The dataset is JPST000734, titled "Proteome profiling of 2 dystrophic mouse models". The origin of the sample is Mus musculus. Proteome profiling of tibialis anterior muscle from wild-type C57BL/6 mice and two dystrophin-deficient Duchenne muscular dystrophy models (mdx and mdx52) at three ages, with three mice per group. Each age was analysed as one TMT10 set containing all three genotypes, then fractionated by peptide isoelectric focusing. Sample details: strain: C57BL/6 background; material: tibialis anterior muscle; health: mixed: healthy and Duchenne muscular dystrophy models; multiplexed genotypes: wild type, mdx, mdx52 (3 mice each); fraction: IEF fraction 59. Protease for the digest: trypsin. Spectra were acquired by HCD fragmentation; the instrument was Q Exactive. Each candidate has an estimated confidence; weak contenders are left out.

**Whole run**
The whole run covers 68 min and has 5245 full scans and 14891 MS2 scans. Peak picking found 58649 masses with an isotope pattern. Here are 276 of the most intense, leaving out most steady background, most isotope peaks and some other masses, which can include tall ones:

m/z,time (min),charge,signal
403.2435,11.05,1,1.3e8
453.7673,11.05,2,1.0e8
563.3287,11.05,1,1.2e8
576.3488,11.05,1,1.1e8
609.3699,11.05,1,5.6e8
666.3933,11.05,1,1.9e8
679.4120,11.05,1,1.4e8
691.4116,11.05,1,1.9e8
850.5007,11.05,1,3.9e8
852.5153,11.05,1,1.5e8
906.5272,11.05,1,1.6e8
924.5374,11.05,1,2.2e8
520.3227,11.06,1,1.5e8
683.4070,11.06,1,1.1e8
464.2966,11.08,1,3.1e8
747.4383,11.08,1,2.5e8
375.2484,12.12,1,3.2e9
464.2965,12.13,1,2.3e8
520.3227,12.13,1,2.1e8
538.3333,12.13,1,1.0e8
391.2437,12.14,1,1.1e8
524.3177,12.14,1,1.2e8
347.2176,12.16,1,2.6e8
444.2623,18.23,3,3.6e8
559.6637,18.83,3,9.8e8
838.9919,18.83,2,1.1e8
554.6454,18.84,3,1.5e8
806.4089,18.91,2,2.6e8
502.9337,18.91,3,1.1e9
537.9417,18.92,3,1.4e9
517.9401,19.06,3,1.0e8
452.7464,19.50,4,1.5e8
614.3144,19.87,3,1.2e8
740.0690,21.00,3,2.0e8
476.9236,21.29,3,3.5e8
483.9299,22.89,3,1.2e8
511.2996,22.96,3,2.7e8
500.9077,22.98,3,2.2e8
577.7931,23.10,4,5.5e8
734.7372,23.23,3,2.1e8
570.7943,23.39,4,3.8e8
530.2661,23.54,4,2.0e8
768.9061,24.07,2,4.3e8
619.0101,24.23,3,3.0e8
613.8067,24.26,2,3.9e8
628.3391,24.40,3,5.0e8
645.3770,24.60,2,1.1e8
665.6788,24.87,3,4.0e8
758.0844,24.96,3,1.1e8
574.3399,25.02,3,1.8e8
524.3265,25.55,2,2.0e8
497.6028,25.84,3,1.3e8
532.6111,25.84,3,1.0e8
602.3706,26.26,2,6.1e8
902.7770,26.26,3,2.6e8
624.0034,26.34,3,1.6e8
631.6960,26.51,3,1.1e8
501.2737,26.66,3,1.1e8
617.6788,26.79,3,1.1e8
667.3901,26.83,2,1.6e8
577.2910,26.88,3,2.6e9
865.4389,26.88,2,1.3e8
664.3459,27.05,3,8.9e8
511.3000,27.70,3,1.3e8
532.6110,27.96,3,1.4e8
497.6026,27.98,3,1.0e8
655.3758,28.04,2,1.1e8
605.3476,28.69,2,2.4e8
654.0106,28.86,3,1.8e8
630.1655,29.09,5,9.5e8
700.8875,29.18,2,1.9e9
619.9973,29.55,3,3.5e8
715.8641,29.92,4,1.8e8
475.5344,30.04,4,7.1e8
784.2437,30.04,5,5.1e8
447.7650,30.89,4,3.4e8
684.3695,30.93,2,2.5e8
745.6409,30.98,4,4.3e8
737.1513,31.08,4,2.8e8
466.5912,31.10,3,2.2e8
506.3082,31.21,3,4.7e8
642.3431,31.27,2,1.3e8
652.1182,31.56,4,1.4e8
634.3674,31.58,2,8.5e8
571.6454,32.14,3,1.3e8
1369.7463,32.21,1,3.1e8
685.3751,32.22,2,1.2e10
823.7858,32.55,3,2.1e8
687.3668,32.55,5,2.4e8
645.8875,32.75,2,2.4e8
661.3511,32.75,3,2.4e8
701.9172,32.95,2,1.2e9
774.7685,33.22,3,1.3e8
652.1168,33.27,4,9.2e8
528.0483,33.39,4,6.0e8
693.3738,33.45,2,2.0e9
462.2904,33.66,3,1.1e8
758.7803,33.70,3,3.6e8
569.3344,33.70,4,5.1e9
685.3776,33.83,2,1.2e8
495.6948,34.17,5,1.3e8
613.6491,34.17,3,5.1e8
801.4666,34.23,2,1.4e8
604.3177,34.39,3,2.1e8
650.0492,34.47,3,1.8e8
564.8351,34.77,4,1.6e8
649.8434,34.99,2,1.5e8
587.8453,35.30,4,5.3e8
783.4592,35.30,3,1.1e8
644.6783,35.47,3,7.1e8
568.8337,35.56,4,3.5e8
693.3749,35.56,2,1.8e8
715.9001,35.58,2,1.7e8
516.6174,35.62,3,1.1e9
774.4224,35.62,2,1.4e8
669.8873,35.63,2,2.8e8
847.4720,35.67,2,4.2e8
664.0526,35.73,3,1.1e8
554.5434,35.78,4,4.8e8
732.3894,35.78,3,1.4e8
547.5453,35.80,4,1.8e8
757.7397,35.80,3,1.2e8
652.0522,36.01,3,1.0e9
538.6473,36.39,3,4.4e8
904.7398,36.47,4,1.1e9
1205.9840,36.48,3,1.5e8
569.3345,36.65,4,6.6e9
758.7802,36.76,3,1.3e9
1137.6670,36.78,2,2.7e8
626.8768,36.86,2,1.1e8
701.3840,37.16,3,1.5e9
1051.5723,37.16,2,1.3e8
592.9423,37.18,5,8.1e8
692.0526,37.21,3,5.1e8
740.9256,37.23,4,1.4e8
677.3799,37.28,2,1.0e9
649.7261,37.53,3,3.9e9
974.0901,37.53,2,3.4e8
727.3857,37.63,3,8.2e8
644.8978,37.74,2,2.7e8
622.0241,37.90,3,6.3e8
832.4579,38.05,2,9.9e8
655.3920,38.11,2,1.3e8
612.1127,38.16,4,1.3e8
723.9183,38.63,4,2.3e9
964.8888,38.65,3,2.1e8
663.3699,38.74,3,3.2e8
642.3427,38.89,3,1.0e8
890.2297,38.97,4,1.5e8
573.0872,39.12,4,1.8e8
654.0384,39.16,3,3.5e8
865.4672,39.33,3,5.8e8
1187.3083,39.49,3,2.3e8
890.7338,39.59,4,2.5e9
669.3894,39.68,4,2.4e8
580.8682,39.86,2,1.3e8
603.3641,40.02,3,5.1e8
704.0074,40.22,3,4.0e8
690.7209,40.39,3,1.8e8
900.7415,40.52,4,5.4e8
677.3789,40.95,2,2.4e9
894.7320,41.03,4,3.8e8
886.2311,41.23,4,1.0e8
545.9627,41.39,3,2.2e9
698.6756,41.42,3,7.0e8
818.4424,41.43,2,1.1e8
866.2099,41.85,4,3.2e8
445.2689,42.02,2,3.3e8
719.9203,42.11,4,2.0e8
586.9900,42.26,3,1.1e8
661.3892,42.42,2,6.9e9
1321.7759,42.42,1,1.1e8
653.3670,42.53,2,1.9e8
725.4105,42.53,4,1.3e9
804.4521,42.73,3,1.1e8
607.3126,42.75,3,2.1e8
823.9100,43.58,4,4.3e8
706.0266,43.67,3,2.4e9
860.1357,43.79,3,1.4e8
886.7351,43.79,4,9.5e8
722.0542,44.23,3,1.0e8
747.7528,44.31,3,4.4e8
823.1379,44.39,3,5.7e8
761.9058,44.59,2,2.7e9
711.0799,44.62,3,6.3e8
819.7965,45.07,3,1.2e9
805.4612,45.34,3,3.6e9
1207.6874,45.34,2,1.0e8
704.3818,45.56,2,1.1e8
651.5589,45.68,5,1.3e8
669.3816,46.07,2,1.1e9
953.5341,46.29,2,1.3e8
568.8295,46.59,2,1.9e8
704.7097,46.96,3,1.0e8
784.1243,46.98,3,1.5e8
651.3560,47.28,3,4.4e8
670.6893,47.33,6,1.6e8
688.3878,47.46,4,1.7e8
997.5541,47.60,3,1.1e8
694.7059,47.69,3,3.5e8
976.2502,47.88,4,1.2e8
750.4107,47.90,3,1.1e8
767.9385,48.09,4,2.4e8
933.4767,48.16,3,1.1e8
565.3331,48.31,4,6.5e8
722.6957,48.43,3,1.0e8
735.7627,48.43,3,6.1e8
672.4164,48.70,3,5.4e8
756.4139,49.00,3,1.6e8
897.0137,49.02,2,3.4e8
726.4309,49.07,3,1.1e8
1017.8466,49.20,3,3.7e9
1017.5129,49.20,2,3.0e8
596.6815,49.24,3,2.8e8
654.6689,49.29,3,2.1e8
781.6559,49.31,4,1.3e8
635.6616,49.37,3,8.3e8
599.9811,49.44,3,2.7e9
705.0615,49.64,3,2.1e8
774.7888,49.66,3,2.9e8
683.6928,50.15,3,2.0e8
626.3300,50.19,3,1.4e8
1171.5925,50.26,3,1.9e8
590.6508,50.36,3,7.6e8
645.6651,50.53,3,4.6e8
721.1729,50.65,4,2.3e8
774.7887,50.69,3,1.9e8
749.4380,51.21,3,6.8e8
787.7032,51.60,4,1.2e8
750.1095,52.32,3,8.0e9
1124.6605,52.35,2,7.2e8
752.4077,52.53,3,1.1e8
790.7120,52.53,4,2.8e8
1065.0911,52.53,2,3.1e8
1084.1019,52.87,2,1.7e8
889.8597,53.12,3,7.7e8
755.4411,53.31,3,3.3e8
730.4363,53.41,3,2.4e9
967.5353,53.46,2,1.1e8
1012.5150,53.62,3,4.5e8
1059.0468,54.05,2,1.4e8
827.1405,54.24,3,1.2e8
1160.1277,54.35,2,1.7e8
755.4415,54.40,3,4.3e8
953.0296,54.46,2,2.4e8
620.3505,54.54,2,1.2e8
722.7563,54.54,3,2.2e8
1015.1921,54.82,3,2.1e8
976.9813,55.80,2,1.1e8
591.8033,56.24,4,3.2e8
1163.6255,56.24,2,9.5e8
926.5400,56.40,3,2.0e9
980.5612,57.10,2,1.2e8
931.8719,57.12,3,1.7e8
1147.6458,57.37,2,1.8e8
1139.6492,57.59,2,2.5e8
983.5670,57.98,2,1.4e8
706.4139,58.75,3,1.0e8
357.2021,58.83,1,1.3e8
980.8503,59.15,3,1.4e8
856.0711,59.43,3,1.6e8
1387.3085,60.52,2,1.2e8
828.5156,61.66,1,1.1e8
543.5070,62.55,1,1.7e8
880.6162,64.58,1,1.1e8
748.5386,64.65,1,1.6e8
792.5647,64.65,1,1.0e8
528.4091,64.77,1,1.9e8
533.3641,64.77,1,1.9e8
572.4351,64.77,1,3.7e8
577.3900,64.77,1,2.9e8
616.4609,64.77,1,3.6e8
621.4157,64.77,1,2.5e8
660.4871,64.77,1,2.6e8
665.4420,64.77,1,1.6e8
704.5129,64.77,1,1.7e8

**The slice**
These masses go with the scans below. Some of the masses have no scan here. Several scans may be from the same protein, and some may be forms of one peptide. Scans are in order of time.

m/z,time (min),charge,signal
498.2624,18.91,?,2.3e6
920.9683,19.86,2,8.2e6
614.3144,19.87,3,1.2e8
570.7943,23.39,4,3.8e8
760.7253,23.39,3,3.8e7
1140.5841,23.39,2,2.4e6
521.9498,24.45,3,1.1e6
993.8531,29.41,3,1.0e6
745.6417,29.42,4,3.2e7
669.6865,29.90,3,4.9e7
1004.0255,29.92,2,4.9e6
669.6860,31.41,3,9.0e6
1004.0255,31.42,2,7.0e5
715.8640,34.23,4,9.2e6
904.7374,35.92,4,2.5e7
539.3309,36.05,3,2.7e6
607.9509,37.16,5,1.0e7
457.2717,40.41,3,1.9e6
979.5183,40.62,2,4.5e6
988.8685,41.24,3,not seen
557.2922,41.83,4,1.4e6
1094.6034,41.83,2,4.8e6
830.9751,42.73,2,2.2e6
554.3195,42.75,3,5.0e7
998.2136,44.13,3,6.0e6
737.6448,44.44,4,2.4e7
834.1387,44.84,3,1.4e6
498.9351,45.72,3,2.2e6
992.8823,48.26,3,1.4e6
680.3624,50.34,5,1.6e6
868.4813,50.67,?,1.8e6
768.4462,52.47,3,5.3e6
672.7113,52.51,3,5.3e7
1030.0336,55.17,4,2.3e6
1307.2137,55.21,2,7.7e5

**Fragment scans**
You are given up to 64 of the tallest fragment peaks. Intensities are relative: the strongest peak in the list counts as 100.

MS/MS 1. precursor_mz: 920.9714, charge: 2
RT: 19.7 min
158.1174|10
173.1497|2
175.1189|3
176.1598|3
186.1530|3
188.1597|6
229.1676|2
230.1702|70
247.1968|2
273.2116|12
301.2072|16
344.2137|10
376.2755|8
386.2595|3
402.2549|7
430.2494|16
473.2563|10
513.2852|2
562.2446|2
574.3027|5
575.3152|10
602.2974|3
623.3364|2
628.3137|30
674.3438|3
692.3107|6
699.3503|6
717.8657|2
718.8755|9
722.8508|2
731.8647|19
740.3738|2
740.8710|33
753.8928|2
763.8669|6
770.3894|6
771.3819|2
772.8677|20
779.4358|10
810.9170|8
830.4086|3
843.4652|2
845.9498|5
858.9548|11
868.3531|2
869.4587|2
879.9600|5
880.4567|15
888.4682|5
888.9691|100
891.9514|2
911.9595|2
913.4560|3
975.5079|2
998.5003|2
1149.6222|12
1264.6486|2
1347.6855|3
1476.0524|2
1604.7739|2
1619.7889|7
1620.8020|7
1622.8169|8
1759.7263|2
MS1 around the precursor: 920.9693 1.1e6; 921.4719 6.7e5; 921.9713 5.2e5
Peptide matches: {"[+229.1629]-AEM[+15.9949]DAAVESC[+57.0215]K[+229.1629]R": "99%"}
Protein: Methylmalonate-semialdehyde/malonate-semialdehyde dehydrogenase [acylating], mitochondrial (Aldh6a1, Q9EQ20)
Fragment ions: 888.9691: parent-64^2+, 230.1702: whole tag, 628.3137: b4-64, 301.2072: b1, 430.2494: b2, 1149.6222: y8, 273.2116: a1, 575.3152: y8^2+, 779.4358: y4, 402.2549: a2, 770.3894: b6-64, 699.3503: b5-64, 692.3107: b4, 1347.6855: y10-64, 175.1189: y1, 1264.6486: y9, 869.4587: b7-64, 513.2852: b3-64, 911.9595: parent-18^2+, 998.5003: b8-64

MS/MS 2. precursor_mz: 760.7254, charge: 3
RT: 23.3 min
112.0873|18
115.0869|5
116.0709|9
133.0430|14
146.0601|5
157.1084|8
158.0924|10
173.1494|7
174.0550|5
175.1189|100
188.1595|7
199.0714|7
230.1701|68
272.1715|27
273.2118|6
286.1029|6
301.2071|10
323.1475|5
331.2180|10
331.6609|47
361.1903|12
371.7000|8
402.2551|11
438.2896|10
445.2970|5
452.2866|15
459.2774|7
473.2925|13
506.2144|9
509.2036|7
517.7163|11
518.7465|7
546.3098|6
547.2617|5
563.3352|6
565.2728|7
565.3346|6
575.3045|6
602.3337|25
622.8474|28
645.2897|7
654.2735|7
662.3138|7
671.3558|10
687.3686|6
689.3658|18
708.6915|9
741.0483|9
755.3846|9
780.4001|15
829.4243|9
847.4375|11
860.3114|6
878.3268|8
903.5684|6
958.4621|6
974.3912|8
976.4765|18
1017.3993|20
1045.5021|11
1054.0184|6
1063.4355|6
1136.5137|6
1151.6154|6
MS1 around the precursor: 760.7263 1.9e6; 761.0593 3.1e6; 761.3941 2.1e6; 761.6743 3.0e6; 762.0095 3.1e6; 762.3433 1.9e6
Peptide matches: {"[+229.1629]-TQSK[+229.1629]PEDEADEW[+3.9949]ARR": "85%"}
Protein: LIM domain-binding protein 3 (Ldb3, Q9JKS4)
Fragment ions: 175.1189: y1, 230.1701: whole tag, 622.8474: b7^2+, 112.0873: imm(R-17), 452.2866: b4^2+, 780.4001: b10^2+, 361.1903: y5^2+, 402.2551: y3, 331.2180: b1, 158.0924: y1-17, 157.1084: y1-18, 518.7465: y8^2+, 459.2774: b2, 687.3686: b8^2+, 903.5684: b4, 546.3098: b3, 575.3045: y4-17, 565.3346: b6^2+, 547.2617: int. EW[+3.9949]AR

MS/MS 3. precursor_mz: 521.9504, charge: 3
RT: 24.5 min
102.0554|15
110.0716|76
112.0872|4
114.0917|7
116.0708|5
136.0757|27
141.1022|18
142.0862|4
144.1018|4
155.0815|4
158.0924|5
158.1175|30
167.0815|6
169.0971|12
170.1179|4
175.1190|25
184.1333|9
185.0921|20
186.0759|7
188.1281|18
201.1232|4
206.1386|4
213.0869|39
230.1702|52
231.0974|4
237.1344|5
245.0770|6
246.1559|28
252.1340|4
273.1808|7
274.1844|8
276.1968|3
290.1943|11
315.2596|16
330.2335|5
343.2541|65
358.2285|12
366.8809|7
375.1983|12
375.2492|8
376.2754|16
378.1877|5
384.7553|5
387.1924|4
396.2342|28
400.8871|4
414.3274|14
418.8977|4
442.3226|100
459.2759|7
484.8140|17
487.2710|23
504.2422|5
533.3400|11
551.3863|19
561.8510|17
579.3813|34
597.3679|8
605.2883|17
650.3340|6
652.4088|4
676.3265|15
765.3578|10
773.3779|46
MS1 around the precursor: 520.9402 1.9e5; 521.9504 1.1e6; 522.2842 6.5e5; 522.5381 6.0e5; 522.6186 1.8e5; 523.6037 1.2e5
Peptide matches: {"[+229.1629]-LVHPDPATEEAR": "99%"}
Protein: Pseudouridylate synthase PUS7L (Pus7l, Q8CE46)
Fragment ions: 442.3226: b2, 110.0716: imm(H), 343.2541: b1, 230.1702: whole tag, 773.3779: y7, 213.0869: int. PD, 579.3813: b3, 246.1559: y2, 396.2342: b5^2+, 175.1190: y1, 185.0921: int. PD-28, 551.3863: a3, 141.1022: int. PA-28, 605.2883: y5, 315.2596: a1, 102.0554: imm(E), 676.3265: y6, 414.3274: a2, 375.1983: y3, 169.0971: int. PA, 290.1943: b3^2+, 237.1344: int. VH, 378.1877: y7-18^2+, 504.2422: y4, 158.0924: y1-17, 387.1924: y7^2+, 112.0872: imm(R-17), 231.0974: int. TE

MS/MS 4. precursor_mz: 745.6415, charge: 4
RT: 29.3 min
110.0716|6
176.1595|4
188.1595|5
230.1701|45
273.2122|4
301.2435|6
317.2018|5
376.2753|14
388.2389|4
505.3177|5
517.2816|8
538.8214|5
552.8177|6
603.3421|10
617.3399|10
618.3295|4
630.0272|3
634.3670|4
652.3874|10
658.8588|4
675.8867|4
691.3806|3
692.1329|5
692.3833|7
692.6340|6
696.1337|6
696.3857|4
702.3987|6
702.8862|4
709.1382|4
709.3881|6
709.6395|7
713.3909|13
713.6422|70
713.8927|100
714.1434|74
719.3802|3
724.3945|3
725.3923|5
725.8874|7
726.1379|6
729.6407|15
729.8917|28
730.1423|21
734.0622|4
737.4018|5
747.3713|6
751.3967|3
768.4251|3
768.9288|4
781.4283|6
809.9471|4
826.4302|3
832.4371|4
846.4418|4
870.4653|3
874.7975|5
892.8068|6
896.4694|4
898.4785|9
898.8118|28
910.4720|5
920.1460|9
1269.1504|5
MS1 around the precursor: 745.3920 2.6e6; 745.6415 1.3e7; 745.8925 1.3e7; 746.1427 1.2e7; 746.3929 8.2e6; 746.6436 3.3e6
Peptide matches: {"[+229.1629]-SAETEK[+229.1629]EM[+15.9949]ANM[+15.9949]K[+229.1629]EEFEK[+229.1629]": "90%"}
Protein: Myosin-1 (Myh1, Q5SX40)
Fragment ions: 230.1701: whole tag, 729.8917: parent-64^4+ iso1, 730.1423: parent-64^4+ iso2, 729.6407: parent-64^4+, 376.2753: y1, 652.3874: y3, 617.3399: b7^2+, 517.2816: b3, 747.3713: b5, 552.8177: b6^2+, 781.4283: y4, 317.2018: b1, 910.4720: y5, 505.3177: y2, 388.2389: b2, 618.3295: b4, 634.3670: y6^2+, 719.3802: a5

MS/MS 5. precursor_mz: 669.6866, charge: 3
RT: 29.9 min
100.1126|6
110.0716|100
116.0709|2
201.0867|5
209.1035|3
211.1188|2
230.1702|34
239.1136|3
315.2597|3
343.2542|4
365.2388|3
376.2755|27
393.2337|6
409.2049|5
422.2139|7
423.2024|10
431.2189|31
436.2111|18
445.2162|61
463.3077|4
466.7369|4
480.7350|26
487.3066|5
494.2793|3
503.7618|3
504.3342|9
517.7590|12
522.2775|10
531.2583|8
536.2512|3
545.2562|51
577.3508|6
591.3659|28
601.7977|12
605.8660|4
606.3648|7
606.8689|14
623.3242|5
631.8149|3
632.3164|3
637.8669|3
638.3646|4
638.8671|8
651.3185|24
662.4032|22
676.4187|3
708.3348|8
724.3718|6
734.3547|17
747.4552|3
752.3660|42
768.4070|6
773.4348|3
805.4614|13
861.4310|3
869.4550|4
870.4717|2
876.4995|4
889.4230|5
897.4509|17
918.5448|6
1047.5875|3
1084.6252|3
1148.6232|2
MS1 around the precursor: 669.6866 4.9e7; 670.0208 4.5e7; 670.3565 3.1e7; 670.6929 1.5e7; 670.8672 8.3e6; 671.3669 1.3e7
Peptide matches: {"[+229.1629]-YEETHAELE[+14.0157]ASQK[+229.1629]": "90%"}
Protein: Myosin-1 (Myh1, Q5SX40) (or a close relative)
Fragment ions: 110.0716: imm(H), 445.2162: b5^2+, 545.2562: b7^2+, 752.3660: b4, 230.1702: whole tag, 591.3659: y3, 376.2755: y1, 480.7350: b6^2+, 651.3185: b3, 662.4032: y4, 436.2111: b5-18^2+, 734.3547: b4-18, 805.4614: y5, 601.7977: b8^2+, 522.2775: b2, 504.3342: y2, 918.5448: y6, 724.3718: a4, 393.2337: b1, 487.3066: y2-17, 889.4230: b5, 623.3242: a3, 201.0867: int. AE, 1047.5875: y7, 239.1136: int. TH, 494.2793: a2, 536.2512: b7-18^2+, 861.4310: a5, 209.1035: int. HA, 365.2388: a1, 211.1188: int. TH-28

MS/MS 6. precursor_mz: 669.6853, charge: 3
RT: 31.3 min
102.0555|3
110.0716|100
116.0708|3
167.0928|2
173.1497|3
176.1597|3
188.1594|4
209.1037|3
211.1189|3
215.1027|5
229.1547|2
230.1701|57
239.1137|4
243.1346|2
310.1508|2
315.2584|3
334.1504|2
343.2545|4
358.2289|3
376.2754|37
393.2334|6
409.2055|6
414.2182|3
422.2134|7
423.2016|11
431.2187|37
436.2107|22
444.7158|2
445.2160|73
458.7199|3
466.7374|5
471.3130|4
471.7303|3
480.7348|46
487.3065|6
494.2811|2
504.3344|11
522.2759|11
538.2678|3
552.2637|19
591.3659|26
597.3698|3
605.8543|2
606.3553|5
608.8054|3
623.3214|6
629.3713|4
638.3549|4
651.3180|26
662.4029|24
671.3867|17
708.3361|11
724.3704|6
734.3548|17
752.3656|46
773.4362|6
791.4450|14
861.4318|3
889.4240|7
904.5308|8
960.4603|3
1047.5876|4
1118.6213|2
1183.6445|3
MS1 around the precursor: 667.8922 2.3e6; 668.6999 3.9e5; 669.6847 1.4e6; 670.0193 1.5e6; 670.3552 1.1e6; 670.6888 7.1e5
Same precursor as scan 5. A modification may sit on another residue here, which would move the fragments between the two sites. The peaks in common include that scan's b5, b5^2+, b6^2+, y1, y2, y3, y4 and y7.
Peptide matches: {"[+229.1629]-YEETHAE[+14.0157]LEASQK[+229.1629]": "90%"}
Protein: Myosin-1 (Myh1, Q5SX40) (or a close relative)
Fragment ions: 110.0716: imm(H), 445.2160: b5^2+, 230.1701: whole tag, 752.3656: b4, 480.7348: b6^2+, 376.2754: y1, 651.3180: b3, 591.3659: y3, 662.4029: y4, 436.2107: b5-18^2+, 552.2637: b7^2+, 734.3548: b4-18, 791.4450: y5, 504.3344: y2, 522.2759: b2, 904.5308: y6, 889.4240: b5, 724.3704: a4, 623.3214: a3, 487.3065: y2-17, 393.2334: b1, 773.4362: y5-18, 215.1027: int. AE[+14.0157], 1047.5876: y7, 239.1137: int. TH, 211.1189: int. TH-28, 209.1037: int. HA, 471.7303: b6-18^2+, 960.4603: b6, 608.8054: b8^2+, 861.4318: a5, 102.0555: imm(E), 243.1346: int. LE, 310.1508: int. THA, 494.2811: a2, 1118.6213: y8

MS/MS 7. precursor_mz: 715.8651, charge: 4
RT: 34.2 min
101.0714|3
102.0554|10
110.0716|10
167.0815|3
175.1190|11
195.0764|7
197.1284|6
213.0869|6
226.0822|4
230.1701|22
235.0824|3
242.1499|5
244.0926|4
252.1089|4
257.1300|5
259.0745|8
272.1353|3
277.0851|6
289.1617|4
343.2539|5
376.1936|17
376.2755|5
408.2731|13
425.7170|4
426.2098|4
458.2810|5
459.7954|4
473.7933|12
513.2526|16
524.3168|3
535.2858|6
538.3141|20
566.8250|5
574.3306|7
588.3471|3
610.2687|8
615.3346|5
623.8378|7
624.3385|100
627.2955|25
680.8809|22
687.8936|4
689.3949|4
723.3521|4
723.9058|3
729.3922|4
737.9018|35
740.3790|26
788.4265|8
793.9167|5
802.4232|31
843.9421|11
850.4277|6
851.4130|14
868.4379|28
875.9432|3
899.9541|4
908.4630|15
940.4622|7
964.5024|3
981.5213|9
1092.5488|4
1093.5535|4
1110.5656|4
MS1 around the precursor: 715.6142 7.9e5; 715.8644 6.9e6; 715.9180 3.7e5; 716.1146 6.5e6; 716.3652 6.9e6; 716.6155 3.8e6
Peptide matches: {"[+229.1629]-K[+100.0160]K[+229.1629]MEGDLNEM[+15.9949]EIQLNHSNR": "90%"}
Protein: Myosin-1 (Myh1, Q5SX40) (or a close relative)
Fragment ions: 624.3385: b6^2+, 737.9018: b8^2+, 802.4232: b9^2+, 868.4379: y7, 740.3790: y6, 627.2955: y5, 230.1701: whole tag, 680.8809: b7^2+, 538.3141: b4^2+, 376.1936: y3, 513.2526: y4, 851.4130: y7-17, 408.2731: b2^2+, 473.7933: b3^2+, 175.1190: y1, 110.0716: imm(H), 102.0554: imm(E), 981.5213: y8, 259.0745: int. EM[+15.9949]-18, 610.2687: y5-17, 940.4622: b11^2+, 850.4277: y7-18, 277.0851: int. EM[+15.9949], 535.2858: b9^3+, 458.2810: b1, 257.1300: y4^2+, 615.3346: b6-18^2+, 793.9167: b9-17^2+, 566.8250: b5^2+, 242.1499: int. IQ, 252.1089: int. NH, 289.1617: y2, 426.2098: y7-17^2+, 1110.5656: y9, 729.3922: b8-17^2+, 226.0822: int. NE-18, 244.0926: int. NE, 1093.5535: y9-18 iso1, 425.7170: y7-18^2+, 1092.5488: y9-18, 723.3521: y6-17, 875.9432: b10^2+, 964.5024: y8-17, 101.0714: imm(Q), 272.1353: y2-17

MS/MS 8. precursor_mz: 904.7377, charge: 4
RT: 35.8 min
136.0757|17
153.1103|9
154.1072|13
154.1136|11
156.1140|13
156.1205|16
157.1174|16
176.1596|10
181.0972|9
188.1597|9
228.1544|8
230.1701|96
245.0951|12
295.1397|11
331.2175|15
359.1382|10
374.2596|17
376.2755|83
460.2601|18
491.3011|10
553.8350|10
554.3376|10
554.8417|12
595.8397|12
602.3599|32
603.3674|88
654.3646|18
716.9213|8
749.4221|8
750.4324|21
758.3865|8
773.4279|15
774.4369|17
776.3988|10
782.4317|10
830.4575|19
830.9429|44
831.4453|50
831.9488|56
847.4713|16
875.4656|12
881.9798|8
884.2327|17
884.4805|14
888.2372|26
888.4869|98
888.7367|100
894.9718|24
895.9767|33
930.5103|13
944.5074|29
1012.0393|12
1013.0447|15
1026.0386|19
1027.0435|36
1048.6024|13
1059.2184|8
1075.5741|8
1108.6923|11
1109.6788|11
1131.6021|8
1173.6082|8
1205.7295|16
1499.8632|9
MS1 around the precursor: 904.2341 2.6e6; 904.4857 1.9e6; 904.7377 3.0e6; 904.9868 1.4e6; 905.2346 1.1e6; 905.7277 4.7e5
Peptide matches: {"[+229.1629]-TEGGTTVTVK[+229.1629]DDQVYPM[+15.9949]NPPK[+229.1629]YDK[+229.1629]": "99%"}
Protein: Myosin-1 (Myh1, Q5SX40)
Fragment ions: 888.7367: parent-64^4+, 230.1701: whole tag, 603.3674: y6^2+, 376.2755: y1, 831.9488: b12^2+, 1027.0435: b15^2+, 895.9767: b13^2+, 750.4324: y9-64^2+, 1026.0386: y13-18^2+, 830.4575: int. PPK[+229.1629]YD, 460.2601: b2, 654.3646: y3, 774.4369: b11^2+, 136.0757: imm(Y), 1205.7295: y6, 847.4713: a7, 773.4279: y9-18^2+, 331.2175: b1, 554.8417: y5^2+, 875.4656: b7, 776.3988: b6, 491.3011: y2, 359.1382: int. PM[+15.9949]N, 782.4317: y9^2+, 1499.8632: y9-64, 716.9213: b10^2+, 1075.5741: b9, 758.3865: b6-18

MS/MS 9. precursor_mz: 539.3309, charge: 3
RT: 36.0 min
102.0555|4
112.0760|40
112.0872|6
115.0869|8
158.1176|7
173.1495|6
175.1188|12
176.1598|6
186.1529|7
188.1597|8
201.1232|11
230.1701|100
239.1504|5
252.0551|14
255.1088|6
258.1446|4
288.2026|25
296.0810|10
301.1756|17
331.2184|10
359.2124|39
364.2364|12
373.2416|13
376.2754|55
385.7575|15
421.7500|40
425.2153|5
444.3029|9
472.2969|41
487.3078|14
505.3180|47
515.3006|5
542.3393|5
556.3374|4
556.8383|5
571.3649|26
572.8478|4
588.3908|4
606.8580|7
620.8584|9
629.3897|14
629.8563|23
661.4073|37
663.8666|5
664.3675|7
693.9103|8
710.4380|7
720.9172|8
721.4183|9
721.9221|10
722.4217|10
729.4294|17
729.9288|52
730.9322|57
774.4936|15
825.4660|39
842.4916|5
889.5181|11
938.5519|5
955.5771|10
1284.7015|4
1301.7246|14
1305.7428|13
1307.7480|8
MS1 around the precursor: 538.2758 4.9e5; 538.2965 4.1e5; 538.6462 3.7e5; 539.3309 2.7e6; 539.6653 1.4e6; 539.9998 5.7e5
Peptide matches: {"[+229.1629]-ELQELLREK[+229.1629]": "99%"}
Protein: Golgb1 protein (Golgb1, B2RWW2)
Fragment ions: 230.1701: whole tag, 376.2754: y1, 505.3180: y2, 472.2969: b2, 359.2124: b1, 487.3078: y2-18, 629.3897: y8^2+, 620.8584: b8^2+, 112.0872: imm(R-17), 556.8383: b7^2+ iso1, 102.0555: imm(E), 556.3374: b7^2+, 572.8478: y7^2+

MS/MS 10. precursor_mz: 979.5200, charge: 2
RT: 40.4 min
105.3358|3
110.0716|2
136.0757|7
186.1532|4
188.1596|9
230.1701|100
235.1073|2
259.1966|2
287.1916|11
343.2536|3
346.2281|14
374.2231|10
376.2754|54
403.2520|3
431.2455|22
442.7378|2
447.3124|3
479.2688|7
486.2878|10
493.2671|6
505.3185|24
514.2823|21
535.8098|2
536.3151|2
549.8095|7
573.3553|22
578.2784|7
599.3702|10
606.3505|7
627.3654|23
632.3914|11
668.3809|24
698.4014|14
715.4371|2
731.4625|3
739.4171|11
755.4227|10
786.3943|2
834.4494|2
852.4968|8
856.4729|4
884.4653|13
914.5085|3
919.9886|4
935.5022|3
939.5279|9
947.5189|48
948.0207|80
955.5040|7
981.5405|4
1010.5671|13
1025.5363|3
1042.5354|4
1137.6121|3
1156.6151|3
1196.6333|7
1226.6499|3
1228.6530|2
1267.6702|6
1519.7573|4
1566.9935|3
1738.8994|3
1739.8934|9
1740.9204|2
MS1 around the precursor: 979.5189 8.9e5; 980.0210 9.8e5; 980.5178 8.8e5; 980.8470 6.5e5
Peptide matches: {"[+229.1629]-GSGM[+15.9949]IAGEASLAYEK[+229.1629]": "99%"}
Protein: Acetyl-CoA carboxylase 2 (Acacb, E9Q4Z2)
Fragment ions: 230.1701: whole tag, 948.0207: parent-64^2+ iso1, 376.2754: y1, 947.5189: parent-64^2+, 668.3809: y3, 505.3185: y2, 627.3654: b5-64, 431.2455: b3, 514.2823: b4-64, 698.4014: b6-64, 346.2281: a2, 884.4653: b8-64, 1010.5671: y7, 739.4171: y4, 287.1916: b1, 755.4227: b7-64, 374.2231: b2, 939.5279: y6, 852.4968: y5, 1196.6333: y9, 136.0757: imm(Y), 578.2784: b4, 955.5040: b9-64, 1267.6702: y10, 1042.5354: b10-64, 1226.6499: b12-64, 403.2520: a3, 259.1966: a1

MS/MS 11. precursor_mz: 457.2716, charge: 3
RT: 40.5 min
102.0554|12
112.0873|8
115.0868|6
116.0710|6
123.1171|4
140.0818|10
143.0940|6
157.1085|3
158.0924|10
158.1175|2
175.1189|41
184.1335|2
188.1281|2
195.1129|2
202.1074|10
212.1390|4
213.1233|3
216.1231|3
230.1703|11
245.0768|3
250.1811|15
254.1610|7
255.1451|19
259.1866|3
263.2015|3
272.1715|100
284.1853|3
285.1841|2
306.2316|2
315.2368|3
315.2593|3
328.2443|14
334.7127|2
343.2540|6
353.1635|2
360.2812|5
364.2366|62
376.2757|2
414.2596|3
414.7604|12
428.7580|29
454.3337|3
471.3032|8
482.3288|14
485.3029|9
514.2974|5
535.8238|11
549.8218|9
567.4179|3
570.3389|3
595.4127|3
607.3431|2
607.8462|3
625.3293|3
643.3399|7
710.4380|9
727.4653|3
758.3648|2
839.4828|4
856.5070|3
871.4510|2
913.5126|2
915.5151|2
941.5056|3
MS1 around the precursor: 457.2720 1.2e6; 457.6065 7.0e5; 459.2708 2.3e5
Peptide matches: {"[+229.1629]-IRIDELEPR": "99%"}
Protein: Neutral alpha-glucosidase AB (Ganab, Q8BHN3)
Fragment ions: 272.1715: y2, 364.2366: b4^2+, 175.1189: y1, 428.7580: b5^2+, 255.1451: y2-17, 250.1811: b2^2+, 482.3288: b2-17, 102.0554: imm(E), 230.1703: whole tag, 158.0924: y1-17, 549.8218: b7^2+, 710.4380: b4-17, 485.3029: b6^2+, 112.0873: imm(R-17), 254.1610: y2-18, 643.3399: y5, 343.2540: b1, 514.2974: y4, 839.4828: b5-17, 625.3293: y5-18, 157.1085: y1-18, 727.4653: b4, 315.2593: a1, 595.4127: b3-17, 856.5070: b5, 245.0768: int. DE, 758.3648: y6, 871.4510: y7

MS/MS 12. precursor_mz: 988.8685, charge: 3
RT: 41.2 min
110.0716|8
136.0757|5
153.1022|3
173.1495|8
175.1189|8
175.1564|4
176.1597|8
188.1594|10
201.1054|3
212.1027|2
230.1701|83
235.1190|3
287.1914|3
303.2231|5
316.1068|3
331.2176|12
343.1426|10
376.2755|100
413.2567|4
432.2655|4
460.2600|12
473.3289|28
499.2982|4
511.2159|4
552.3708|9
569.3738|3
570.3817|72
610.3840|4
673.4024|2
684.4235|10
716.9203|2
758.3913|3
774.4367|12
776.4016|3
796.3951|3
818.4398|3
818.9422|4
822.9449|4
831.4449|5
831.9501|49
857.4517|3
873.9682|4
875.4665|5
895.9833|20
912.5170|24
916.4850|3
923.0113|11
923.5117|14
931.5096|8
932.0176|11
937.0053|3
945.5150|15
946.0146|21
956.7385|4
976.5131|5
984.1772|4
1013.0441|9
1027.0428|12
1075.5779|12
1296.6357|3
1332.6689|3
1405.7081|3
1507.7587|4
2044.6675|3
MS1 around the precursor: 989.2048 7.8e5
Against scan 8, this peptide measures about 651.34 Da lighter. The peaks in common include scan 8's b7, b9, b10^2+, b11^2+, b12^2+, b13^2+, b15^2+ and y1.
Peptide matches: {"[+229.1629]-TEGGTTVTVK[+229.1629]DDQVYPMNPPK[+229.1629]": "99%"}
Protein: Myosin-1 (Myh1, Q5SX40)
Fragment ions: 376.2755: y1, 230.1701: whole tag, 570.3817: y3, 831.9501: b12^2+, 473.3289: y2, 912.5170: y6, 946.0146: b14^2+ iso1, 895.9833: b13^2+, 945.5150: b14^2+, 331.2176: b1, 774.4367: b11^2+, 1075.5779: b9, 1027.0428: b15^2+, 460.2600: b2, 684.4235: y4, 343.1426: int. PMN, 552.3708: y3-18, 875.4665: b7, 303.2231: a1, 976.5131: b8, 136.0757: imm(Y), 822.9449: b12-18^2+, 432.2655: a2, 776.4016: b6, 758.3913: b6-18, 937.0053: b14-17^2+, 857.4517: b7-18, 716.9203: b10^2+, 212.1027: int. NP

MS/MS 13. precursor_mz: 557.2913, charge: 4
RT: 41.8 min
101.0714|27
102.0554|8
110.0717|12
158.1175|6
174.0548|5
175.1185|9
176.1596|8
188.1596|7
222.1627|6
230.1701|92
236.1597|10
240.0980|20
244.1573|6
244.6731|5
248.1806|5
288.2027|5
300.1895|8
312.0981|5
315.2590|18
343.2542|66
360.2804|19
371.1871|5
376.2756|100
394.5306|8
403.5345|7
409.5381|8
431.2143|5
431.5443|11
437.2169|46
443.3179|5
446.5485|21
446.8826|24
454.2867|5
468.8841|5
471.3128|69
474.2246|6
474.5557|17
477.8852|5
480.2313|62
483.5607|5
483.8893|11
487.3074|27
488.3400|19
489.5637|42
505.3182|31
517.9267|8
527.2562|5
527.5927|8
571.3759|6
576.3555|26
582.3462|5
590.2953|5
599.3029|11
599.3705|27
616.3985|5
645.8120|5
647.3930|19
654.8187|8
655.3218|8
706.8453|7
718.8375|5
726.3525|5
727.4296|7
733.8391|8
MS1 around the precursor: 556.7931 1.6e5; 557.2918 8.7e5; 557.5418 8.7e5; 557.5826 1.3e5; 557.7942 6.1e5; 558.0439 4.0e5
Peptide matches: {"[+229.1629]-LQQQSSQAAQELAAEK[+229.1629], carrying a calcium ion in place of two protons (+37.947 Da) at an undetermined site": "90%"}
Protein: Early endosome antigen 1 (Eea1, Q8BL66)
Fragment ions: 376.2756: y1, 230.1701: whole tag, 471.3128: b2, 343.2542: b1, 505.3182: y2, 487.3074: y2-18, 101.0714: imm(Q), 599.3705: b3, 576.3555: y3, 647.3930: y4, 315.2590: a1, 599.3029: y9^2+, 655.3218: y10-17^2+ iso1, 654.8187: y10-17^2+, 102.0554: imm(E), 727.4296: b4, 706.8453: y11^2+, 244.1573: y2-18^2+, 571.3759: a3, 443.3179: a2, 582.3462: b3-17, 590.2953: y9-18^2+, 454.2867: b2-17

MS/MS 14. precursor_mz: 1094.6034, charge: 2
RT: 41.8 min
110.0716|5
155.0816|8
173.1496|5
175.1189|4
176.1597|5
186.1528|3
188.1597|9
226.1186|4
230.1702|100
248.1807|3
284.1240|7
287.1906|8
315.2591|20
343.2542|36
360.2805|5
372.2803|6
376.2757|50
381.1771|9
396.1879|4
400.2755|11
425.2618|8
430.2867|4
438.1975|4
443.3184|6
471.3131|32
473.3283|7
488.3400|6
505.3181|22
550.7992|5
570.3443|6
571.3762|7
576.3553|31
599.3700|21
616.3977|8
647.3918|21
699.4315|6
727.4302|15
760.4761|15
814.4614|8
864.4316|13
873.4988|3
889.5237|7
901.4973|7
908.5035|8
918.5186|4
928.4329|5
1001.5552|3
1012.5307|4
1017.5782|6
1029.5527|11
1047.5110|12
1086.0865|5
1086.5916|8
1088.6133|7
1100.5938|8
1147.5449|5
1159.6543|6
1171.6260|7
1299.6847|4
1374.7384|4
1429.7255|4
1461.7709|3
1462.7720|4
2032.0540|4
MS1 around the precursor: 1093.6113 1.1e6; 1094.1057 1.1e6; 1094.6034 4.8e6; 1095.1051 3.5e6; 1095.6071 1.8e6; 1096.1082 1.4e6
Compared with scan 13, this peptide measures about 37.94 Da lighter. The peaks in common include scan 13's b1, b2, b3, b4, y1, y2, y3 and y4.
Peptide matches: {"[+229.1629]-LQQQSSQAAQELAAEK[+229.1629]": "99%"}
Protein: Early endosome antigen 1 (Eea1, Q8BL66)
Fragment ions: 230.1702: whole tag, 376.2757: y1, 343.2542: b1, 471.3131: b2, 576.3553: y3, 505.3181: y2, 599.3700: b3, 647.3918: y4, 315.2591: a1, 760.4761: y5, 727.4302: b4, 1029.5527: b7, 1100.5938: b8, 814.4614: b5, 1086.5916: parent-17^2+ iso1, 1088.6133: y8, 1171.6260: b9, 889.5237: y6, 571.3762: a3, 901.4973: b6, 699.4315: a4, 1159.6543: y9, 1017.5782: y7, 443.3184: a2, 1086.0865: parent-17^2+, 1374.7384: y11, 1299.6847: b10, 1462.7720: y12 iso1, 1012.5307: b7-17, 1461.7709: y12, 1001.5552: a7, 873.4988: a6

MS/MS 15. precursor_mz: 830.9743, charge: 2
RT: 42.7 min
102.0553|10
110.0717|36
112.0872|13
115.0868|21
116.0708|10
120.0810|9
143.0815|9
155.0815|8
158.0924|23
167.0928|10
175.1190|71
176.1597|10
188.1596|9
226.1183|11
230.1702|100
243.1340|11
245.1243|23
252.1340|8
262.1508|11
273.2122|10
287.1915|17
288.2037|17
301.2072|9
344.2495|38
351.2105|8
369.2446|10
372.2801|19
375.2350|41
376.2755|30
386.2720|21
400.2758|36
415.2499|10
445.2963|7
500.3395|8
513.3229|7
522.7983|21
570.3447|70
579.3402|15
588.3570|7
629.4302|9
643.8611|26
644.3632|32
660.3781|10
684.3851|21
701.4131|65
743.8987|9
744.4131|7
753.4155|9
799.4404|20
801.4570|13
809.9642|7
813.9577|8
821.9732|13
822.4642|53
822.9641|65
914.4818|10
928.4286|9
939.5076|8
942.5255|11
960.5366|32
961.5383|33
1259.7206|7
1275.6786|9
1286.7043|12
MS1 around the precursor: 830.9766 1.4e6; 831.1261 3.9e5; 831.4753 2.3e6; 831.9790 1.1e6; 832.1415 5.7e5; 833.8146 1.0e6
Peptide matches: {"[+229.1629]-RLSDETLLEISR": "99%"}
Protein: Hexokinase-2 (Hk2, O08528)
Fragment ions: 230.1702: whole tag, 175.1190: y1, 822.9641: parent-17^2+ iso1, 701.4131: b4, 822.4642: parent-17^2+, 375.2350: y3, 961.5383: y8 iso1, 960.5366: y8, 644.3632: b9^2+ iso1, 643.8611: b9^2+, 245.1243: y2-17, 158.0924: y1-17, 522.7983: b7^2+, 684.3851: b4-17, 386.2720: b1, 579.3402: b8^2+, 821.9732: parent-18^2+, 112.0872: imm(R-17), 1286.7043: b9, 243.1340: int. LE, 942.5255: y8-18, 262.1508: y2, 914.4818: b6-17, 102.0553: imm(E), 1275.6786: y11

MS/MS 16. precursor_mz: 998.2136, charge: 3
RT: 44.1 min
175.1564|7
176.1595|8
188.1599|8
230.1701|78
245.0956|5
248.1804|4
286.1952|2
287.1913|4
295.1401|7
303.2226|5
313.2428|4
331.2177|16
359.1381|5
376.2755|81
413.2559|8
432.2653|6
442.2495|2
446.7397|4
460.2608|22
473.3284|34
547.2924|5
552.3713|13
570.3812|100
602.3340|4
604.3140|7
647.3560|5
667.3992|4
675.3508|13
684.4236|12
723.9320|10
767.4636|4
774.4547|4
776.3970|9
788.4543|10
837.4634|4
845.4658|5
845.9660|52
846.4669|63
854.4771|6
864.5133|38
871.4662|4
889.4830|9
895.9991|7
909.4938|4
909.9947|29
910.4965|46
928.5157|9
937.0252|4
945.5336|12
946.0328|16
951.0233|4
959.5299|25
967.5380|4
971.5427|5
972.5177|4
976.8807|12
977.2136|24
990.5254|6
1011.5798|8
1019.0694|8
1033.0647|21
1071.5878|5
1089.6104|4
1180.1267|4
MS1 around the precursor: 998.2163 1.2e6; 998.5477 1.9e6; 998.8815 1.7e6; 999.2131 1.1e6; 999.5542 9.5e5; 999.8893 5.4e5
Peptide matches: {"[+229.1629]-TESGATLTVK[+229.1629]EDQVFPM[+15.9949]NPPK[+229.1629]": "99%"}
Protein: Myosin-8 (Myh8, P13542)
Fragment ions: 570.3812: y3, 376.2755: y1, 230.1701: whole tag, 846.4669: b12^2+ iso1, 845.9660: b12^2+, 910.4965: b13^2+ iso1, 864.5133: y6-64, 473.3284: y2, 909.9947: b13^2+, 959.5299: b14^2+, 977.2136: parent-64^3+ iso1, 460.2608: b2, 1033.0647: b15^2+, 331.2177: b1, 675.3508: b5, 552.3713: y3-18, 684.4236: y4, 976.8807: parent-64^3+, 788.4543: b11^2+, 723.9320: b10^2+, 776.3970: b6, 889.4830: b7, 928.5157: y6, 1011.5798: y7-64, 604.3140: b4, 432.2653: a2, 990.5254: b8, 647.3560: a5, 359.1381: int. PM[+15.9949]N, 547.2924: b3, 1071.5878: b9-18, 245.0956: int. PM[+15.9949], 303.2226: a1, 972.5177: b8-18, 767.4636: y5-64, 667.3992: y4-17, 602.3340: int. K[+229.1629]ED, 871.4662: b7-18, 951.0233: b14-17^2+, 442.2495: b2-18

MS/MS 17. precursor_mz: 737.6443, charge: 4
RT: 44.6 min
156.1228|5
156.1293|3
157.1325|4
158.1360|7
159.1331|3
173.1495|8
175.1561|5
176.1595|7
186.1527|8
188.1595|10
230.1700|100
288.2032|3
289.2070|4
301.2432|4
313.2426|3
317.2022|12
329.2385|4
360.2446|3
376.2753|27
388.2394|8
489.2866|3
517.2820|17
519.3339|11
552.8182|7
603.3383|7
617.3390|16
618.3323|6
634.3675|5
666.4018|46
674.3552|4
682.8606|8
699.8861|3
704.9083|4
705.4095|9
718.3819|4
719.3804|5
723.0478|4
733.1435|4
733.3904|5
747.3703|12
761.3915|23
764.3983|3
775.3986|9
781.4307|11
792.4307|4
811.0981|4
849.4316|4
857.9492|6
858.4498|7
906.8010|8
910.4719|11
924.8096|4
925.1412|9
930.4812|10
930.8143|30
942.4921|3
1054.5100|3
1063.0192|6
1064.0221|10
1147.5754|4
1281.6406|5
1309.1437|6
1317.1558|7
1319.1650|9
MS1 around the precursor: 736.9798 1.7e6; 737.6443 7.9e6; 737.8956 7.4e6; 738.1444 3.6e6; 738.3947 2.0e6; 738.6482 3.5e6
Compared with scan 4, the neutral mass is about 31.99 Da lighter. The peaks in common include scan 4's b4, b5, b6^2+, b7^2+, y1, y4, y5 and y6^2+.
Peptide matches: {"[+229.1629]-SAETEK[+229.1629]EMANMK[+229.1629]EEFEK[+229.1629]": "99%"}
Protein: Myosin-1 (Myh1, Q5SX40)
Fragment ions: 230.1700: whole tag, 376.2753: y1, 517.2820: b3, 617.3390: b7^2+, 317.2022: b1, 747.3703: b5, 781.4307: y4, 910.4719: y5, 775.3986: b10^2+, 682.8606: b8^2+, 388.2394: b2, 552.8182: b6^2+, 858.4498: y10^2+ iso1, 618.3323: b4, 857.9492: y10^2+, 634.3675: y6^2+, 733.3904: parent-17^4+, 719.3804: a5, 792.4307: y9^2+, 718.3819: b9^2+, 289.2070: a1, 811.0981: y14^3+, 733.1435: parent-18^4+, 723.0478: b13^3+, 849.4316: y10-17^2+, 360.2446: a2, 764.3983: y4-17, 489.2866: a3, 699.8861: y7^2+

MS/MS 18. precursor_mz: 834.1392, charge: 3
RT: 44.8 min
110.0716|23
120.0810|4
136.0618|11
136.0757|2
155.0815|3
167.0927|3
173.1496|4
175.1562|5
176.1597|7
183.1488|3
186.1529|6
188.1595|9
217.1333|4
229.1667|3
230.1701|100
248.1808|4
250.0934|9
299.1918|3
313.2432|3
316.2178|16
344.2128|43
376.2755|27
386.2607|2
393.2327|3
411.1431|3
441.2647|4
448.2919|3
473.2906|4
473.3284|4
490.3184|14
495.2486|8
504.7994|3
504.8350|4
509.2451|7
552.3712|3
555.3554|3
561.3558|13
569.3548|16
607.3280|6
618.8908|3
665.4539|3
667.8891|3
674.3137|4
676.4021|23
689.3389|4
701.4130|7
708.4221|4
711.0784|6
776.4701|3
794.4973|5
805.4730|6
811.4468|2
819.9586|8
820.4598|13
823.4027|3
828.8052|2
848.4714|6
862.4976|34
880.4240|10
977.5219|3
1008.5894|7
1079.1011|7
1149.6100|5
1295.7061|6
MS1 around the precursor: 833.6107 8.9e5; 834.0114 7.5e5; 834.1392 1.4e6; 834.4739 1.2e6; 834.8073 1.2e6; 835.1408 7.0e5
Peptide matches: {"[+229.1629]-NPPK[+229.1629]LEVDATDGPFANK[+229.1629]": "99%"}
Protein: Myomegalin (Pde4dip, Q80YT7)
Fragment ions: 230.1701: whole tag, 344.2128: b1, 862.4976: y6, 376.2755: y1, 676.4021: b8^2+, 569.3548: b6^2+, 316.2178: a1, 490.3184: y2, 561.3558: y3, 820.4598: b11^2+ iso1, 819.9586: b11^2+, 1079.1011: y16^2+, 805.4730: y5, 848.4714: b12^2+, 1149.6100: y9, 794.4973: int. PPK[+229.1629]LE, 708.4221: y4, 504.8350: b5^2+, 120.0810: imm(F), 441.2647: b2, 473.2906: y2-17, 618.8908: b7^2+, 552.3712: int. PPK[+229.1629], 667.8891: b8-17^2+, 665.4539: int. PPK[+229.1629]L, 977.5219: y7, 155.0815: int. GP, 448.2919: b4^2+, 811.4468: b11-17^2+

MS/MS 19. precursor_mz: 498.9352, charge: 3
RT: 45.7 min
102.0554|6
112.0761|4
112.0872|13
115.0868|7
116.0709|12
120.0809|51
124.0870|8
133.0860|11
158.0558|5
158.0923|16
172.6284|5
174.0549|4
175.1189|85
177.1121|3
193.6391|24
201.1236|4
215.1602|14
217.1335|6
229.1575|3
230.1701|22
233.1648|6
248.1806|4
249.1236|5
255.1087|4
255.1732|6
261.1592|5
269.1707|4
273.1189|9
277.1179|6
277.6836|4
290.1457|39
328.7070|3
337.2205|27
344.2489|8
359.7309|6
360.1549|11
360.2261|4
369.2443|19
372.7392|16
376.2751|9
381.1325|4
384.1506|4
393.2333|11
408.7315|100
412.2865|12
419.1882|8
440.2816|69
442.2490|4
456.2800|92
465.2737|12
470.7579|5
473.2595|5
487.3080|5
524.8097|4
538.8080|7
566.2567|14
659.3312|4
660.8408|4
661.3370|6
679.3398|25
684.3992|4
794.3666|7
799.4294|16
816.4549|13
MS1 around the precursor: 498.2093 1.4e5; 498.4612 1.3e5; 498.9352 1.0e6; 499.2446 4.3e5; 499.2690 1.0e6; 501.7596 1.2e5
Peptide matches: {"[+229.1629]-RAPFDLFEN[+0.9840]R": "99%"}
Protein: Heat shock protein HSP 90-alpha (Hsp90aa1, P07901)
Fragment ions: 408.7315: b5^2+, 175.1189: y1, 440.2816: b2-17, 120.0809: imm(F), 290.1457: y2, 679.3398: y5, 193.6391: b1^2+, 230.1701: whole tag, 799.4294: b5-17, 158.0923: y1-17, 566.2567: y4, 112.0872: imm(R-17), 816.4549: b5, 465.2737: b6^2+, 360.1549: int. PFD, 273.1189: y2-17, 419.1882: y3, 538.8080: b7^2+, 794.3666: y6, 102.0554: imm(E), 233.1648: int. LF-28, 277.1179: int. FE, 261.1592: int. LF, 249.1236: int. FE-28, 269.1707: b3-17^2+, 277.6836: b3^2+, 684.3992: b4-17, 660.8408: b9^2+, 229.1575: b2^2+

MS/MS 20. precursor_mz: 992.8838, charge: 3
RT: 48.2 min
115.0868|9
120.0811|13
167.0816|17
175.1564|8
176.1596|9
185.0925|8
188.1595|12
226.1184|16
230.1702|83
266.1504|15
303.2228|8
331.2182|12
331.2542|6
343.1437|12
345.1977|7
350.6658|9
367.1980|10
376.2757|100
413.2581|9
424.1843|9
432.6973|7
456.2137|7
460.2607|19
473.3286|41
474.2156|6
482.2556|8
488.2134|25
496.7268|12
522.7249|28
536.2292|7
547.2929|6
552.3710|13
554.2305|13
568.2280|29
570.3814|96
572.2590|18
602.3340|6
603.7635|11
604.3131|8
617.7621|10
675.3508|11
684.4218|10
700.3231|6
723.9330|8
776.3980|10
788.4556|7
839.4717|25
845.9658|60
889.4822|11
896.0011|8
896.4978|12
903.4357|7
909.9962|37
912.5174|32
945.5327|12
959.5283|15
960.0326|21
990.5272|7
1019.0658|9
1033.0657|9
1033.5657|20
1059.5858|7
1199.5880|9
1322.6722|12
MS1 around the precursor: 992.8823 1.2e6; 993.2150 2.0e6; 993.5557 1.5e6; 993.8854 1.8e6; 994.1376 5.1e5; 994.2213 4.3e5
Against scan 16, this peptide measures about 15.99 Da lighter. Shared peaks include scan 16's b12^2+, b13^2+, b14^2+, b15^2+, y1, y2, y3 and y4. Shifted by that mass: scan 16's y6 to 912.5174.
Peptide matches: {"[+229.1629]-TESGATLTVK[+229.1629]EDQVFPMNPPK[+229.1629]": "99%"}
Protein: Myosin-8 (Myh8, P13542)
Fragment ions: 376.2757: y1, 570.3814: y3, 230.1702: whole tag, 845.9658: b12^2+, 473.3286: y2, 909.9962: b13^2+, 912.5174: y6, 960.0326: b14^2+ iso1, 1033.5657: b15^2+ iso1, 460.2607: b2, 959.5283: b14^2+, 120.0811: imm(F), 552.3710: y3-18, 343.1437: int. PMN, 331.2182: b1, 675.3508: b5, 889.4822: b7, 776.3980: b6, 684.4218: y4, 1033.0657: b15^2+, 723.9330: b10^2+, 303.2228: a1, 604.3131: b4, 788.4556: b11^2+, 990.5272: b8, 1059.5858: y7, 602.3340: int. K[+229.1629]ED, 547.2929: b3

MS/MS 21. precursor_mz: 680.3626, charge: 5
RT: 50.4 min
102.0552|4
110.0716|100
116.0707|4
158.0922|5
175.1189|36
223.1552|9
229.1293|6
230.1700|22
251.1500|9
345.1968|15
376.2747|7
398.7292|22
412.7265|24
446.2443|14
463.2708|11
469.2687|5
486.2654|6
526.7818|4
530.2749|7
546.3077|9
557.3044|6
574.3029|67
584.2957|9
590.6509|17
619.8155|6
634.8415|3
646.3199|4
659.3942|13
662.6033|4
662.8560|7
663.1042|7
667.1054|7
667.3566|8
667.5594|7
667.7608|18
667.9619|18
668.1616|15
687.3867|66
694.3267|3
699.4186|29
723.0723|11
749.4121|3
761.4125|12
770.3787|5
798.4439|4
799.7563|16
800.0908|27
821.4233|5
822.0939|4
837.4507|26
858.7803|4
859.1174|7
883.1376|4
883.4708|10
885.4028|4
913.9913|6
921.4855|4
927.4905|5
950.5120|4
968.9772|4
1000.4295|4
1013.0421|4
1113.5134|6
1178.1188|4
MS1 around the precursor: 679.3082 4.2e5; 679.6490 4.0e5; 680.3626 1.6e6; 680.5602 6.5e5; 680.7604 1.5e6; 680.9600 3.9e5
Peptide matches: {"[+229.1629]-DTQLHLDDALRGQEDLK[+229.1629]EQLAM[+15.9949]VER": "90%"}
Protein: Myosin-1 (Myh1, Q5SX40) (or a close relative)
Fragment ions: 110.0716: imm(H), 574.3029: b3, 687.3867: b4, 175.1189: y1, 412.7265: b5^2+, 230.1700: whole tag, 667.7608: parent-64^5+ iso1, 667.9619: parent-64^5+ iso2, 345.1968: b1, 668.1616: parent-64^5+ iso3, 446.2443: b2, 659.3942: a4, 251.1500: int. LH, 584.2957: b8^2+, 223.1552: int. LH-28, 546.3077: a3, 667.3566: b10-18^2+, 667.5594: parent-64^5+, 859.1174: y20^3+ iso1, 619.8155: b9^2+, 557.3044: y5-64, 486.2654: y4-64, 927.4905: y8-64, 469.2687: b6^2+, 158.0922: y1-17, 968.9772: b15^2+, 102.0552: imm(E), 858.7803: y20^3+, 798.4439: y7-64, 646.3199: b15^3+, 526.7818: b7^2+

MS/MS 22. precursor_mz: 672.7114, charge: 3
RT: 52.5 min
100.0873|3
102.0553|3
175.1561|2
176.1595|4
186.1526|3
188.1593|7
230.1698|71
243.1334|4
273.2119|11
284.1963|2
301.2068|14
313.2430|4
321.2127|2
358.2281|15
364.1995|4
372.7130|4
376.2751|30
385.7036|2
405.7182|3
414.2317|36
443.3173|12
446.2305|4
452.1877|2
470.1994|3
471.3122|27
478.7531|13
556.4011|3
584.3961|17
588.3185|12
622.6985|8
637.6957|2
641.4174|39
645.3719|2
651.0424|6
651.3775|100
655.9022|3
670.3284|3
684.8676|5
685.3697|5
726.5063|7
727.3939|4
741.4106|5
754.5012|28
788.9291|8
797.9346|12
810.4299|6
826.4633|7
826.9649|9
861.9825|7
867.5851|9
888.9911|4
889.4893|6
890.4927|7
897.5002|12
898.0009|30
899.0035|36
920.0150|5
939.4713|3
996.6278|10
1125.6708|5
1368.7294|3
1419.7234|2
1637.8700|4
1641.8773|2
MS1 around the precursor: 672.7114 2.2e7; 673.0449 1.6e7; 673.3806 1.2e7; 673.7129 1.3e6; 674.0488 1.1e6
Peptide matches: {"[+229.1629]-AGLLGLLEEM[+15.9949]RD[-18.0106]DK[+229.1629]": "45%", "[+229.1629]-AGLLGLLEEM[+15.9949]RDD[-18.0106]K[+229.1629]": "45%"}
Localization is not certain.
Protein: Myosin-1 (Myh1, Q5SX40) (or a close relative)
Fragment ions for the leading candidate: 651.3775: parent-64^3+, 230.1698: whole tag, 641.4174: b5, 414.2317: y5-64^2+, 376.2751: y1, 754.5012: b6, 471.3122: b3, 584.3961: b4, 358.2281: b2, 301.2068: b1, 588.3185: y3, 443.3173: a3, 273.2119: a1, 996.6278: b8, 867.5851: b7, 726.5063: a6, 1125.6708: b9, 364.1995: y4-17^2+, 372.7130: y4^2+, 446.2305: y5^2+, 727.3939: y4-17, 1368.7294: y10-64, 556.4011: a4, 102.0553: imm(E), 284.1963: int. GLL, 1641.8773: y12-17

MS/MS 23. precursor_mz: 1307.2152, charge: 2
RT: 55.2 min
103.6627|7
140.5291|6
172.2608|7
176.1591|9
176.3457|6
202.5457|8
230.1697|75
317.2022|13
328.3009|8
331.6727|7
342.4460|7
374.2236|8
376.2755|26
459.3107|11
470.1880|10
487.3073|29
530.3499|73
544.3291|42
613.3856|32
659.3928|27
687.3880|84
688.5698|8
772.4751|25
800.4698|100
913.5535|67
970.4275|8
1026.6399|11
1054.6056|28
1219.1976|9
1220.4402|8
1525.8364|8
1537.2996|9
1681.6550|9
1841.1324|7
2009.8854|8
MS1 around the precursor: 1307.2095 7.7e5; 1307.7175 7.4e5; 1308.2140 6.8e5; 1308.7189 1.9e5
Peptide matches: {"[+229.1629]-SGLGE[+14.0157]LILPENEP[+15.9949]GSSIMPGK[+229.1629]": "50%", "[+229.1629]-SGLGE[+14.0157]LILPENEPGSSIM[+15.9949]PGK[+229.1629]": "35%"}
Localization is not certain.
Protein: Fumarate hydratase, mitochondrial (Fh, P97807)
Fragment ions for the leading candidate: 800.4698: b6, 687.3880: b5, 230.1697: whole tag, 530.3499: y3, 913.5535: b7, 544.3291: b4, 487.3073: b3, 659.3928: a5, 376.2755: y1, 772.4751: a6, 317.2022: b1, 1026.6399: b8, 459.3107: a3, 470.1880: int. PENE, 374.2236: b2

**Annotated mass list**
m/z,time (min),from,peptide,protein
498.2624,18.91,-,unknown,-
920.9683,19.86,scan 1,[+229.1629]-AEM[+15.9949]DAAVESC[+57.0215]K[+229.1629]R,Aldh6a1
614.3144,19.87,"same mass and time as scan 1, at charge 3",[+229.1629]-AEM[+15.9949]DAAVESC[+57.0215]K[+229.1629]R,Aldh6a1
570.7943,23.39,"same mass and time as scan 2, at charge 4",[+229.1629]-TQSK[+229.1629]PEDEADEW[+3.9949]ARR,Ldb3
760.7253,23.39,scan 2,[+229.1629]-TQSK[+229.1629]PEDEADEW[+3.9949]ARR,Ldb3
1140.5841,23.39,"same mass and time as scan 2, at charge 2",[+229.1629]-TQSK[+229.1629]PEDEADEW[+3.9949]ARR,Ldb3
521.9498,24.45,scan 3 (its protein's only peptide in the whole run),[+229.1629]-LVHPDPATEEAR,Pus7l (rests on one peptide)
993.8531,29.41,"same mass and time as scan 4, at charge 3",[+229.1629]-SAETEK[+229.1629]EM[+15.9949]ANM[+15.9949]K[+229.1629]EEFEK[+229.1629],Myh1
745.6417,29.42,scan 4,[+229.1629]-SAETEK[+229.1629]EM[+15.9949]ANM[+15.9949]K[+229.1629]EEFEK[+229.1629],Myh1
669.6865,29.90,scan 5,[+229.1629]-YEETHAELE[+14.0157]ASQK[+229.1629],Myh1 (or a close relative)
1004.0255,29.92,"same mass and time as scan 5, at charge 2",[+229.1629]-YEETHAELE[+14.0157]ASQK[+229.1629],Myh1 (or a close relative)
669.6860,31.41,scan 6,[+229.1629]-YEETHAE[+14.0157]LEASQK[+229.1629],Myh1 (or a close relative)
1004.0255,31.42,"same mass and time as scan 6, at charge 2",[+229.1629]-YEETHAE[+14.0157]LEASQK[+229.1629],Myh1 (or a close relative)
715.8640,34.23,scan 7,[+229.1629]-K[+100.0160]K[+229.1629]MEGDLNEM[+15.9949]EIQLNHSNR,Myh1 (or a close relative)
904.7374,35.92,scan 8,[+229.1629]-TEGGTTVTVK[+229.1629]DDQVYPM[+15.9949]NPPK[+229.1629]YDK[+229.1629],Myh1
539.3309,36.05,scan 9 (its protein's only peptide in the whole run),[+229.1629]-ELQELLREK[+229.1629],Golgb1 (rests on one peptide)
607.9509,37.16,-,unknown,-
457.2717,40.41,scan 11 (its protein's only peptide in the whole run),[+229.1629]-IRIDELEPR,Ganab (rests on one peptide)
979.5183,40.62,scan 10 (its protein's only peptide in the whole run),[+229.1629]-GSGM[+15.9949]IAGEASLAYEK[+229.1629],Acacb (rests on one peptide)
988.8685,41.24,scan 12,[+229.1629]-TEGGTTVTVK[+229.1629]DDQVYPMNPPK[+229.1629],Myh1
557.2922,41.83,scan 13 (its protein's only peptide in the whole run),[+229.1629]-LQQQSSQAAQELAAEK[+229.1629] with a calcium ion in place of two protons (+37.947 Da); the site is not settled,Eea1 (rests on one peptide)
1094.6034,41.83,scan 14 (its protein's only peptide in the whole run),[+229.1629]-LQQQSSQAAQELAAEK[+229.1629],Eea1 (rests on one peptide)
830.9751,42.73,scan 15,[+229.1629]-RLSDETLLEISR,Hk2
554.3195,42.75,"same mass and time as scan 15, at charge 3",[+229.1629]-RLSDETLLEISR,Hk2
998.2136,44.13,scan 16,[+229.1629]-TESGATLTVK[+229.1629]EDQVFPM[+15.9949]NPPK[+229.1629],Myh8
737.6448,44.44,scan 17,[+229.1629]-SAETEK[+229.1629]EMANMK[+229.1629]EEFEK[+229.1629],Myh1
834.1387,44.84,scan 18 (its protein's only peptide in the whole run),[+229.1629]-NPPK[+229.1629]LEVDATDGPFANK[+229.1629],Pde4dip (rests on one peptide)
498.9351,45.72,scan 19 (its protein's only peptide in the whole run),[+229.1629]-RAPFDLFEN[+0.9840]R,Hsp90aa1 (rests on one peptide)
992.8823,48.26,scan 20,[+229.1629]-TESGATLTVK[+229.1629]EDQVFPMNPPK[+229.1629],Myh8
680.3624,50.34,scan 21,[+229.1629]-DTQLHLDDALRGQEDLK[+229.1629]EQLAM[+15.9949]VER,Myh1 (or a close relative)
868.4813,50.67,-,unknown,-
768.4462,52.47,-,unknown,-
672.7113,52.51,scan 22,[+229.1629]-AGLLGLLEEM[+15.9949]RD[-18.0106]DK[+229.1629] (site uncertain),Myh1 (or a close relative)
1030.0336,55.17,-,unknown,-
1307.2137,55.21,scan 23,[+229.1629]-SGLGE[+14.0157]LILPENEP[+15.9949]GSSIMPGK[+229.1629] (site uncertain),Fh

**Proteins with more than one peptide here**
- Scans 4, 5, 6, 7, 8, 12, 17, 21 and 22: 7 peptides of Myosin-1 (Myh1, Q5SX40). These scans cover residues 64-87, 774-787, 849-865, 1467-1479, 1623-1641 and 1659-1683 of its 1942 residues. 4 of the peptides could also come from a close relative.